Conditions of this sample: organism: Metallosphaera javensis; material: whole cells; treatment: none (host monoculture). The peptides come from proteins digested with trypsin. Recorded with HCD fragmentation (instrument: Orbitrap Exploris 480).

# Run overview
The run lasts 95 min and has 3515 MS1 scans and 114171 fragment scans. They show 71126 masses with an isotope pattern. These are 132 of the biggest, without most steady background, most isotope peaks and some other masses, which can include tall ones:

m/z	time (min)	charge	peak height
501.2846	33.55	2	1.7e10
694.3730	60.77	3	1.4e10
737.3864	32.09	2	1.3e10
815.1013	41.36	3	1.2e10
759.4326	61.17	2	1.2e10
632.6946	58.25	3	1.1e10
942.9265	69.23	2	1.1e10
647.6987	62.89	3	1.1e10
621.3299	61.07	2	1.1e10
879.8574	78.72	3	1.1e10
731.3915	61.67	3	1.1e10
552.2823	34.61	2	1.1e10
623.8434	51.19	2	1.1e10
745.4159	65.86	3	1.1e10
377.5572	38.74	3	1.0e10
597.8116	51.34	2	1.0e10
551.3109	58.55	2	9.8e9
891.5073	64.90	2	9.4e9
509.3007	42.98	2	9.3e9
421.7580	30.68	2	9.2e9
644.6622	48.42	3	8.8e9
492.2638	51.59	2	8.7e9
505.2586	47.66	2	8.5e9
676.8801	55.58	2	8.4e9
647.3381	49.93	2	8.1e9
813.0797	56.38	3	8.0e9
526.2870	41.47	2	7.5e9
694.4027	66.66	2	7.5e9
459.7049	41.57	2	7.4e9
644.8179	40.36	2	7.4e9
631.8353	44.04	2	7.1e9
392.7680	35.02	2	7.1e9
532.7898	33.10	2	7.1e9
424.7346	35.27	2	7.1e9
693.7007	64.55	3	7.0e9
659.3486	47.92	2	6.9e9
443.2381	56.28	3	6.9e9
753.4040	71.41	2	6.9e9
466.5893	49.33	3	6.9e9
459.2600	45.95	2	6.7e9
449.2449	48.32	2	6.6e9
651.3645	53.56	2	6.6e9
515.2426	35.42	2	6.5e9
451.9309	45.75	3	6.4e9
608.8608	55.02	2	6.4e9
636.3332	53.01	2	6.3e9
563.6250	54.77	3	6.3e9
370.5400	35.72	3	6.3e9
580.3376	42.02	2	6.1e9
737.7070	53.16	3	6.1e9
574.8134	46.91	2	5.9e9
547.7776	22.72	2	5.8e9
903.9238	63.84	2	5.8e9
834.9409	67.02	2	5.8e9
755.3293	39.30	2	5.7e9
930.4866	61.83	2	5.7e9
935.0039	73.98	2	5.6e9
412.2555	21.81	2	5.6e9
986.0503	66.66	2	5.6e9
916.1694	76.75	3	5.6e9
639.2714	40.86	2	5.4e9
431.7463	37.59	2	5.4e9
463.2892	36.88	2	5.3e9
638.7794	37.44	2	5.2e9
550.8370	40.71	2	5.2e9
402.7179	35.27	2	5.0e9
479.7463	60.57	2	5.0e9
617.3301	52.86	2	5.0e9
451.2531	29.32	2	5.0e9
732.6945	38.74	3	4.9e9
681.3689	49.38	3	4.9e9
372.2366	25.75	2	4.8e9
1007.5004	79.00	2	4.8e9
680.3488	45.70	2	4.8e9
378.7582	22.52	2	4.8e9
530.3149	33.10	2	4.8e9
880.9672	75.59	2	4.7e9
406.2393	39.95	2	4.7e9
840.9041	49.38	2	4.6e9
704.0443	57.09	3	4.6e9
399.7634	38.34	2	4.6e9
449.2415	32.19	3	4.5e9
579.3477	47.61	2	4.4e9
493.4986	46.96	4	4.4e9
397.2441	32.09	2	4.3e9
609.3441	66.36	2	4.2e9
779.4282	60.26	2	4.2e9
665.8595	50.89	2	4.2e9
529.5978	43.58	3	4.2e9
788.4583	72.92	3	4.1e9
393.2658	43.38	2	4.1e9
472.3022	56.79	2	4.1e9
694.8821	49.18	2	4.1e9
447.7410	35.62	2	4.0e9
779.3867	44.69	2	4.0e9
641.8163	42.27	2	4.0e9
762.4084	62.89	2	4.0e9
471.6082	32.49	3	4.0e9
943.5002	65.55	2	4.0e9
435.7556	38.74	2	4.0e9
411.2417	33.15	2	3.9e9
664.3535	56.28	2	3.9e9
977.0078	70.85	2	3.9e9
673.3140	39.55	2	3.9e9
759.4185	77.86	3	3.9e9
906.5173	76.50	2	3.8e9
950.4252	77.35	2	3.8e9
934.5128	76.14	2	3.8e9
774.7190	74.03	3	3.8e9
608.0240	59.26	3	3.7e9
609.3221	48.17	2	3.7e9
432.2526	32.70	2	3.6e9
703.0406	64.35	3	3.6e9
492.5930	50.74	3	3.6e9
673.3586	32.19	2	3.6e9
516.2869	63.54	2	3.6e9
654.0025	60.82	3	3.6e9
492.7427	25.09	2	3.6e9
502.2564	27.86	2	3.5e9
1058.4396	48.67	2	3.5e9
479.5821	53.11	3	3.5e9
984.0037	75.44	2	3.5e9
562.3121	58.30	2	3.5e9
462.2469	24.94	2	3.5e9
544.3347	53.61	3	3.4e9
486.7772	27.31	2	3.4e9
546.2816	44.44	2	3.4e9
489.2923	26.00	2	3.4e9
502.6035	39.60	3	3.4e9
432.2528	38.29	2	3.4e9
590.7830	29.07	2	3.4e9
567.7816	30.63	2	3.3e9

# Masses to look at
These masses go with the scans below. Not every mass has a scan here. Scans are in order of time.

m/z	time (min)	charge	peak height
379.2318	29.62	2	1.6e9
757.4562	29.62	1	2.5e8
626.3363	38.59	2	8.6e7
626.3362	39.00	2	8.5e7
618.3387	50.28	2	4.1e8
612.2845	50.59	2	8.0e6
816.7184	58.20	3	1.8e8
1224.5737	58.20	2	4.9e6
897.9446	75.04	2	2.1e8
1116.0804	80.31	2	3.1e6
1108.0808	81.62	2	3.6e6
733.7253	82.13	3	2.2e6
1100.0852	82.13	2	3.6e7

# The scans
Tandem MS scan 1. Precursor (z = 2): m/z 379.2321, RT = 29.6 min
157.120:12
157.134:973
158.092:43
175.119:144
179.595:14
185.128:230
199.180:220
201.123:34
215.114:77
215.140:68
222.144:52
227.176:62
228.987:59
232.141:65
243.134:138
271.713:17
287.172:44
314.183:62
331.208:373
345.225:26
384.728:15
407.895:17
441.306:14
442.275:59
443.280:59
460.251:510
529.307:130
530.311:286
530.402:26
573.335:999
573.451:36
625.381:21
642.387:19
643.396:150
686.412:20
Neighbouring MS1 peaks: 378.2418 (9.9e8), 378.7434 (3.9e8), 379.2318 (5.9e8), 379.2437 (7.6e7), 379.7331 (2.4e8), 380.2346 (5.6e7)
ID: AIIEVGR - fairly confident
What each peak is:
175.12 → y1
232.14 → y2
331.21 → y3
460.25 → y4
573.34 → y5
287.17 → y5^2
185.13 → b2
158.09 → y1-NH3
215.11 → y2-NH3
314.18 → y3-NH3
157.13 → a2
199.18 → internal II-CO
215.14 → internal IE-CO
227.18 → internal II
243.13 → internal IE

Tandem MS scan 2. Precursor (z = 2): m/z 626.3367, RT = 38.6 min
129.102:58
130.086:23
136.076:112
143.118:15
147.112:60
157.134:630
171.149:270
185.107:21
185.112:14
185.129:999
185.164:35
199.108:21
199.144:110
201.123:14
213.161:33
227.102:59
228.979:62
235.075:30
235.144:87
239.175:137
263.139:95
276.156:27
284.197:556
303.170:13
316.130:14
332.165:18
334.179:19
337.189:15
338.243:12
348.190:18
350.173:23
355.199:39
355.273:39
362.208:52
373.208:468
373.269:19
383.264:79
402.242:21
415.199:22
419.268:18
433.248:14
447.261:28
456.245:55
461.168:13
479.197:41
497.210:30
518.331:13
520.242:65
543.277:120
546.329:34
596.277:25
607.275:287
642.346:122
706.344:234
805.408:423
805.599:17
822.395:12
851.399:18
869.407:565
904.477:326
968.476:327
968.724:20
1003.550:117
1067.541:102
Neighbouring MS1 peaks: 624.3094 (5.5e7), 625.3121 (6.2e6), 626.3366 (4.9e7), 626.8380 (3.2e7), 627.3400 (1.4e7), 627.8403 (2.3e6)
ID: ALVVYVSM[+15.9949]PEK - confident
What each peak is:
147.11 → y1
276.16 → y2
373.21 → y3
520.24 → y4
607.28 → y5
706.34 → y6
869.41 → y7
968.48 → y8
1067.54 → y9
185.13 → b2
284.20 → b3
383.26 → b4
546.33 → b5
129.10 → y1-H2O
130.09 → y1-NH3
355.20 → y3-H2O
456.25 → y4-CH4SO
543.28 → y5-CH4SO
642.35 → y6-CH4SO
805.41 → y7-CH4SO
851.40 → y7-H2O
904.48 → y8-CH4SO
1003.55 → y9-CH4SO
157.13 → a2
355.27 → a4
518.33 → a5
171.15 → internal VV-CO
185.16 → internal LV-CO
199.11 → internal PE-CO
199.14 → internal VV
213.16 → internal LV
227.10 → internal PE
235.08 → internal SM[+15.9949]
235.14 → internal VY-CO
263.14 → internal VY
350.17 → internal YVS
362.21 → internal VVY
461.17 → internal SM[+15.9949]PE
497.21 → internal YVSM[+15.9949]
136.08 → immonium Y

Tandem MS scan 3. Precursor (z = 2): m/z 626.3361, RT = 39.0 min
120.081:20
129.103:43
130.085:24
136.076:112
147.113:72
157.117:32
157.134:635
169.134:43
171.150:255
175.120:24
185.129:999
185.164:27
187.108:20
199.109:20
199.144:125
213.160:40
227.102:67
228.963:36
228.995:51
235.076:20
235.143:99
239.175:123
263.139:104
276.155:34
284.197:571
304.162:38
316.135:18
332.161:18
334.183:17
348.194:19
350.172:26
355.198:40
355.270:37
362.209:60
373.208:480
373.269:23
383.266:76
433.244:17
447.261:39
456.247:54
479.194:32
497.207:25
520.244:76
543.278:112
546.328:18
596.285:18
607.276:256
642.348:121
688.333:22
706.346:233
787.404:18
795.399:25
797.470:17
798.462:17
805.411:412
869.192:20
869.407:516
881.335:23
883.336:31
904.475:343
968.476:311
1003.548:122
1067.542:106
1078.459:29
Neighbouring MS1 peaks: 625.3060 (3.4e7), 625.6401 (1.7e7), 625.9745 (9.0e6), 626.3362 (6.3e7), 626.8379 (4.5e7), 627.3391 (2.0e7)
The same precursor as scan 2 and at about the same time. Shared peaks include that scan's y2, y3, y4, y5, y6, y7, y8 and y9.
ID: ALVVYVSM[+15.9949]PEK - confident
What each peak is:
147.11 → y1
276.16 → y2
373.21 → y3
520.24 → y4
607.28 → y5
706.35 → y6
869.41 → y7
968.48 → y8
1067.54 → y9
185.13 → b2
284.20 → b3
383.27 → b4
546.33 → b5
129.10 → y1-H2O
130.09 → y1-NH3
355.20 → y3-H2O
456.25 → y4-CH4SO
543.28 → y5-CH4SO
642.35 → y6-CH4SO
688.33 → y6-H2O
805.41 → y7-CH4SO
904.48 → y8-CH4SO
1003.55 → y9-CH4SO
157.13 → a2
355.27 → a4
171.15 → internal VV-CO
185.16 → internal LV-CO
187.11 → internal VS
199.11 → internal PE-CO
199.14 → internal VV
213.16 → internal LV
227.10 → internal PE
235.08 → internal SM[+15.9949]
235.14 → internal VY-CO
263.14 → internal VY
332.16 → internal YVS-H2O
350.17 → internal YVS
362.21 → internal VVY
497.21 → internal YVSM[+15.9949]
136.08 → immonium Y

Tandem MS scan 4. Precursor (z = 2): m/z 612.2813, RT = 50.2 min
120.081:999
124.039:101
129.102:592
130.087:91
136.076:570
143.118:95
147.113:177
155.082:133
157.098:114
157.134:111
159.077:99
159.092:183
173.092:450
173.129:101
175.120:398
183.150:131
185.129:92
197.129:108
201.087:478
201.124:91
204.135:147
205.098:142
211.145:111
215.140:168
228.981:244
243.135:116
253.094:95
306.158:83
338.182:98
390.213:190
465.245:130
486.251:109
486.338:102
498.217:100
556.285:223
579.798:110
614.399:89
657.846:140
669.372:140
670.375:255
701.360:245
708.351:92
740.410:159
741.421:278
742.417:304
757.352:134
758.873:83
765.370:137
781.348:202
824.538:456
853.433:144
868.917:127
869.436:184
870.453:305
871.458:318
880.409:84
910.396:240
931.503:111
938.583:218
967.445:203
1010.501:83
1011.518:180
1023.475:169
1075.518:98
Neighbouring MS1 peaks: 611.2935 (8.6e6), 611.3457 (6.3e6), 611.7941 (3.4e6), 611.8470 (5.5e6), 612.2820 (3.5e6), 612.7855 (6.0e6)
ID: AEIEDEFWGK - fairly confident
What each peak is:
147.11 → y1
204.14 → y2
390.21 → y3
781.35 → y6
910.40 → y7
1023.48 → y8
201.09 → b2
129.10 → y1-H2O
130.09 → y1-NH3
173.09 → a2
120.08 → immonium F
159.09 → immonium W
Looks chimeric with: TGQNPIQVLVR, 2+, precursor 612.86. Ions: b2 159.08, y1 175.12, y4 486.34, y5 614.40, y7 824.54, y8 938.58

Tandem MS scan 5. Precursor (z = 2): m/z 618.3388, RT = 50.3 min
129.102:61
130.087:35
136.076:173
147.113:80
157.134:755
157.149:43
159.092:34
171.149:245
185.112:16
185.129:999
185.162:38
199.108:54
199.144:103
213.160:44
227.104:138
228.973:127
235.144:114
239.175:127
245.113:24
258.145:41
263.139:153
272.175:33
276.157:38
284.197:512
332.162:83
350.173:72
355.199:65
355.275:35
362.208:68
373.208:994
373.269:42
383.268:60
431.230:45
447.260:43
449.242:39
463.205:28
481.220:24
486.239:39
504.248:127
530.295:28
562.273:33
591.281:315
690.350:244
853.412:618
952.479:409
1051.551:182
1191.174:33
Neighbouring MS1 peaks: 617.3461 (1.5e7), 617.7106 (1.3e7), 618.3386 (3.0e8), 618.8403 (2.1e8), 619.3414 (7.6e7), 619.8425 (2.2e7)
Relative to scan 3, the neutral mass is about 15.99 Da lighter. The peaks in common include that scan's b2, b3, b4, y1, y2 and y3. Shifted by that mass: scan 3's y4 to 504.25, y5 to 591.28, y6 to 690.35, y7 to 853.41, y8 to 952.48.
ID: ALVVYVSMPEK - confident
What each peak is:
147.11 → y1
276.16 → y2
373.21 → y3
504.25 → y4
591.28 → y5
690.35 → y6
853.41 → y7
952.48 → y8
1051.55 → y9
185.13 → b2
284.20 → b3
383.27 → b4
129.10 → y1-H2O
130.09 → y1-NH3
258.15 → y2-H2O
355.20 → y3-H2O
486.24 → y4-H2O
157.13 → a2
171.15 → internal VV-CO
199.11 → internal PE-CO
199.14 → internal VV
213.16 → internal LV
227.10 → internal PE
235.14 → internal VY-CO
263.14 → internal VY
332.16 → internal YVS-H2O
350.17 → internal YVS
362.21 → internal VVY
449.24 → internal VYVS
136.08 → immonium Y

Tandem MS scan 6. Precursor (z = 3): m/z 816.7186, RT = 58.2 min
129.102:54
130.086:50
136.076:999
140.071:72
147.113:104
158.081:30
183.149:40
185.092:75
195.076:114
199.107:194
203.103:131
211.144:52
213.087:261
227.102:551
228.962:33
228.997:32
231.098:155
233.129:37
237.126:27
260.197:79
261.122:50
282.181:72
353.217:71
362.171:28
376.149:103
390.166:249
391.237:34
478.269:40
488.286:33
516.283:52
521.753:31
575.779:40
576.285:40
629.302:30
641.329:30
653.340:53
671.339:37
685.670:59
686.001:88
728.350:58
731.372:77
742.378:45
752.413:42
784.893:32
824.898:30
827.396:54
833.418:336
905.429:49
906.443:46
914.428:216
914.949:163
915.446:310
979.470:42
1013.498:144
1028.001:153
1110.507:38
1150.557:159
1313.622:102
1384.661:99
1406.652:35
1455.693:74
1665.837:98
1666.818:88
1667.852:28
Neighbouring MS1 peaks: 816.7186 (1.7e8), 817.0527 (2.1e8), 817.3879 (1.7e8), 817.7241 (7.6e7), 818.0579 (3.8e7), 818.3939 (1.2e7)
ID: ETYPEYPLAAYHVSGEYSMIK - confident
What each peak is:
147.11 → y1
260.20 → y2
391.24 → y3
478.27 → y4
641.33 → y5
827.40 → y7
914.43 → y8
1013.50 → y9
1150.56 → y10
575.78 → y10^2
1313.62 → y11
1384.66 → y12
1455.69 → y13
728.35 → y13^2
784.89 → y14^2
1665.84 → y15
833.42 → y15^2
914.95 → y16^2
979.47 → y17^2
1028.00 → y18^2
685.67 → y18^3
231.10 → b2
129.10 → y1-H2O
130.09 → y1-NH3
824.90 → y15-NH3^2
906.44 → y16-NH3^2
213.09 → b2-H2O
376.15 → b3-H2O
203.10 → a2
183.15 → internal PL-CO
199.11 → internal PE-CO
211.14 → internal PL
227.10 → internal PE
233.13 → internal YP-CO
261.12 → internal YP
282.18 → internal PLA
353.22 → internal PLAA
362.17 → internal TYP
390.17 → internal YPE
516.28 → internal PLAAY
653.34 → internal PLAAYH
671.34 → internal PEYPLA
136.08 → immonium Y
576.29 → y10^2 isotope
686.00 → y18^3 isotope
915.45 → y16^2 isotope

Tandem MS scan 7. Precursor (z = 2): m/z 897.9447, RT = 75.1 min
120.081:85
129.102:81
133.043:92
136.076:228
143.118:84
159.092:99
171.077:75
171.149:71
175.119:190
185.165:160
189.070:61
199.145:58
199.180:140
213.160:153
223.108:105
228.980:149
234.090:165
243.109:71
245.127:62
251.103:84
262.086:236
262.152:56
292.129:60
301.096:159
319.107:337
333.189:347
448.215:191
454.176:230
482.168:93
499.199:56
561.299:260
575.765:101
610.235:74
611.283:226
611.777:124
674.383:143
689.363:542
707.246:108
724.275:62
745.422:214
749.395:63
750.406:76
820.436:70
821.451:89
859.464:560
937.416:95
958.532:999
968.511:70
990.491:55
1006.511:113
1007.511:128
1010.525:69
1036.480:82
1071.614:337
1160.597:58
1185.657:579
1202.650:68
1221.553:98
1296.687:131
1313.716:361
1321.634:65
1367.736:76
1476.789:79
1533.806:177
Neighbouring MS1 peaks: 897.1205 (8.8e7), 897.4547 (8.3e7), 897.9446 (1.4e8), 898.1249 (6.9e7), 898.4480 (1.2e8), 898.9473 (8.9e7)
ID: C[+57.0215]TGYQNIVNAILDASR - confident
What each peak is:
175.12 → y1
262.15 → y2
333.19 → y3
448.22 → y4
561.30 → y5
674.38 → y6
745.42 → y7
859.46 → y8
958.53 → y9
1071.61 → y10
1185.66 → y11
1313.72 → y12
1476.79 → y13
1533.81 → y14
262.09 → b2
319.11 → b3
482.17 → b4
610.24 → b5
724.28 → b6
245.13 → y2-NH3
1296.69 → y12-NH3
301.10 → b3-H2O
707.25 → b6-NH3
133.04 → a1
234.09 → a2
454.18 → a4
185.17 → internal IV-CO
213.16 → internal IV
243.11 → internal QN
292.13 → internal YQ
136.08 → immonium Y

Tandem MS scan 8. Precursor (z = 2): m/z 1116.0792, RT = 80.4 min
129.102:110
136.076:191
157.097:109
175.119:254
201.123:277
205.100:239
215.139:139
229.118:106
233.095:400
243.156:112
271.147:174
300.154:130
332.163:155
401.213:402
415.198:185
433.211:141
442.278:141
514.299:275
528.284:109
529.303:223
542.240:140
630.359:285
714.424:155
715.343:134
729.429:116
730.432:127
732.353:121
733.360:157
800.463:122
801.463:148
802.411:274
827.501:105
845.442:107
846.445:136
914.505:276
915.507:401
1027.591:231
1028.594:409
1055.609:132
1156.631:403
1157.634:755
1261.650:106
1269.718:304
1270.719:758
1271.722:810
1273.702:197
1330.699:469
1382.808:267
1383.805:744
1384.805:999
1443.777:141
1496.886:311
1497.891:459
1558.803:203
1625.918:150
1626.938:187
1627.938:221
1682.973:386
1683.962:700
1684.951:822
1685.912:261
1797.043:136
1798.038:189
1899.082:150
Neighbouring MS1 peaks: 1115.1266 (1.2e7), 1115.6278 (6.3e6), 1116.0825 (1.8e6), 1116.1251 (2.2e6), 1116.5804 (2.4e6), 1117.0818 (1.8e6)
ID: DIETTLDIGW[+31.9898]EVLSILPER - fairly confident
What each peak is:
175.12 → y1
401.21 → y3
514.30 → y4
714.42 → y6
827.50 → y7
1055.61 → y9
1273.70 → y10
1330.70 → y11
1443.78 → y12
1558.80 → y13
229.12 → b2
542.24 → b5-H2O
201.12 → a2

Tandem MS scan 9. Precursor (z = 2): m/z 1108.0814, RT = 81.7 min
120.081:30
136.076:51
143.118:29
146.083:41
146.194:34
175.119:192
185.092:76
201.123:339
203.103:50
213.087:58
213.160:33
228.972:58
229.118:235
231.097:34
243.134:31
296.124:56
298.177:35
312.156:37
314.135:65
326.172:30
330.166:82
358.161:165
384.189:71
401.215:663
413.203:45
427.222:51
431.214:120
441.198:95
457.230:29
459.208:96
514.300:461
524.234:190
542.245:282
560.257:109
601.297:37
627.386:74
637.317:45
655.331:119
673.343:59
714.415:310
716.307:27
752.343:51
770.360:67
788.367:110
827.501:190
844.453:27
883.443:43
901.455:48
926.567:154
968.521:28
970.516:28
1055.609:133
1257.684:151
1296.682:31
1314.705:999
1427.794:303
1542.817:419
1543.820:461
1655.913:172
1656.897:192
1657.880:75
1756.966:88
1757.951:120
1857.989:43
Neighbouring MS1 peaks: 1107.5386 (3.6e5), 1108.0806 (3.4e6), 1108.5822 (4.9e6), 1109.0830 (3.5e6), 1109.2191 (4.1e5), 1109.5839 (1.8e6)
Relative to scan 8, the neutral mass is about 16.00 Da lighter. The peaks in common include that scan's b2, y1, y3, y4, y6, y7 and y9. Moved by the same mass: scan 8's y10 to 1257.68, y11 to 1314.71, y12 to 1427.79, y13 to 1542.82.
ID: DIETTLDIGW[+15.9949]EVLSILPER - fairly confident
What each peak is:
175.12 → y1
401.22 → y3
514.30 → y4
627.39 → y5
714.42 → y6
827.50 → y7
926.57 → y8
1055.61 → y9
1257.68 → y10
1314.71 → y11
1427.79 → y12
1542.82 → y13
1655.91 → y14
1756.97 → y15
1857.99 → y16
229.12 → b2
358.16 → b3
459.21 → b4
560.26 → b5
673.34 → b6
788.37 → b7
901.46 → b8
384.19 → y3-NH3
441.20 → b4-H2O
542.25 → b5-H2O
655.33 → b6-H2O
770.36 → b7-H2O
883.44 → b8-H2O
201.12 → a2
330.17 → a3
431.21 → a4
185.09 → internal TT-H2O
203.10 → internal TT
213.09 → internal ET-H2O
213.16 → internal VL
231.10 → internal ET
243.13 → internal IE
1543.82 → y13 isotope

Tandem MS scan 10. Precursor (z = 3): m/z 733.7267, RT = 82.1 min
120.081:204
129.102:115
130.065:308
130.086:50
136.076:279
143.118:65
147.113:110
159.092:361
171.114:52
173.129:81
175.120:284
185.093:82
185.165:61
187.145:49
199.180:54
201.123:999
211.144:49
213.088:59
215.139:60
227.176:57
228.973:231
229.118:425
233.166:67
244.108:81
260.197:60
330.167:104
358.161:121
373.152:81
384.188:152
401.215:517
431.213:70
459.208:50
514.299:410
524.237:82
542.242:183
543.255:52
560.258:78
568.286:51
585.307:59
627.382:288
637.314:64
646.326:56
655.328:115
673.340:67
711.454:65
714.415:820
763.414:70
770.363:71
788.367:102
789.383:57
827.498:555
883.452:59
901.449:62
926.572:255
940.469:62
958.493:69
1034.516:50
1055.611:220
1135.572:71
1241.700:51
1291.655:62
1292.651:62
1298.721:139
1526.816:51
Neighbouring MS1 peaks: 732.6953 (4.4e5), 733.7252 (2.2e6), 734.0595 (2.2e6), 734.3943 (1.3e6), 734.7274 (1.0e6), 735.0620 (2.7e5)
Against scan 9, the neutral mass is about 15.99 Da lighter. Shared peaks include that scan's y1, y3, y4, y5, y6, y7, y8 and y9. Shifted by that mass: that scan's y10 to 1241.70, y11 to 1298.72, y13 to 1526.82.
ID: DIETTLDIGWEVLSILPER - fairly confident
What each peak is:
175.12 → y1
401.22 → y3
514.30 → y4
627.38 → y5
714.42 → y6
827.50 → y7
926.57 → y8
1055.61 → y9
1241.70 → y10
1298.72 → y11
1526.82 → y13
229.12 → b2
358.16 → b3
459.21 → b4
560.26 → b5
673.34 → b6
788.37 → b7
901.45 → b8
384.19 → y3-NH3
542.24 → b5-H2O
655.33 → b6-H2O
770.36 → b7-H2O
940.47 → b9-H2O
201.12 → a2
330.17 → a3
431.21 → a4
143.12 → internal IG-CO
171.11 → internal IG
187.15 → internal TL-CO
199.18 → internal IL-CO
211.14 → internal LP
215.14 → internal TL
227.18 → internal IL
244.11 → internal GW
373.15 → internal GWE
159.09 → immonium W

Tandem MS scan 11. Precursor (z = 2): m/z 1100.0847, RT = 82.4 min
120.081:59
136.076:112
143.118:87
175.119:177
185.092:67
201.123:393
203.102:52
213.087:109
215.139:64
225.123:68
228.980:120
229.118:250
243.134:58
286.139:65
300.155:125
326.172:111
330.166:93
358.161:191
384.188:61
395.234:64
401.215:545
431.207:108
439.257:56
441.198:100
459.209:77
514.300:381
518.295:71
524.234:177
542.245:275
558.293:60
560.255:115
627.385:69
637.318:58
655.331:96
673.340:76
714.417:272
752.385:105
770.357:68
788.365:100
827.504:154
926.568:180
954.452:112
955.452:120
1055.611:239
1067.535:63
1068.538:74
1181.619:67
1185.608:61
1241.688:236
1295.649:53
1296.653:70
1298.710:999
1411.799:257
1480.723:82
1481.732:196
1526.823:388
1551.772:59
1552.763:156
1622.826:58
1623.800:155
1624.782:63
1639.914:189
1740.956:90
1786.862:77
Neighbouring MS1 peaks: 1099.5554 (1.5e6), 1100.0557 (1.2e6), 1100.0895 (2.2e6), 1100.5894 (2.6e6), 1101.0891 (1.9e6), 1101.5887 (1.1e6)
Same neutral mass as scan 10, at another charge and at about the same time. Recurring here: that scan's y5, y6, y7, y8, y9, y10, y11 and y13.
ID: DIETTLDIGWEVLSILPER - confident
What each peak is:
175.12 → y1
401.22 → y3
514.30 → y4
627.39 → y5
714.42 → y6
827.50 → y7
926.57 → y8
1055.61 → y9
1241.69 → y10
1298.71 → y11
1411.80 → y12
1526.82 → y13
1639.91 → y14
1740.96 → y15
229.12 → b2
358.16 → b3
459.21 → b4
560.26 → b5
673.34 → b6
788.37 → b7
384.19 → y3-NH3
441.20 → b4-H2O
542.25 → b5-H2O
655.33 → b6-H2O
770.36 → b7-H2O
201.12 → a2
330.17 → a3
185.09 → internal TT-H2O
203.10 → internal TT
215.14 → internal TL
286.14 → internal DIG
Looks chimeric with: ELGLYAAGQDLLSDSFSGNLK, 2+, precursor 1099.55. Ions: b2 243.13, b3 300.16, y5 518.30, y9 954.45, y10 1067.54, y12 1295.65, y14 1480.72, y15 1551.77

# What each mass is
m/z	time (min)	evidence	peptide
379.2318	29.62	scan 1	AIIEVGR
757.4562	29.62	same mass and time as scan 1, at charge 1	AIIEVGR
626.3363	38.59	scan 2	ALVVYVSM[+15.9949]PEK
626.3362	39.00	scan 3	ALVVYVSM[+15.9949]PEK
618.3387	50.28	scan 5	ALVVYVSMPEK
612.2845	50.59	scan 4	AEIEDEFWGK
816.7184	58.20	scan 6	ETYPEYPLAAYHVSGEYSMIK
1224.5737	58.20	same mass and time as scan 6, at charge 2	ETYPEYPLAAYHVSGEYSMIK
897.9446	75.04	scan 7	C[+57.0215]TGYQNIVNAILDASR
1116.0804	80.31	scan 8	DIETTLDIGW[+31.9898]EVLSILPER
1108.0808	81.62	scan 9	DIETTLDIGW[+15.9949]EVLSILPER
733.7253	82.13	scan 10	DIETTLDIGWEVLSILPER
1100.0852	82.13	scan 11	DIETTLDIGWEVLSILPER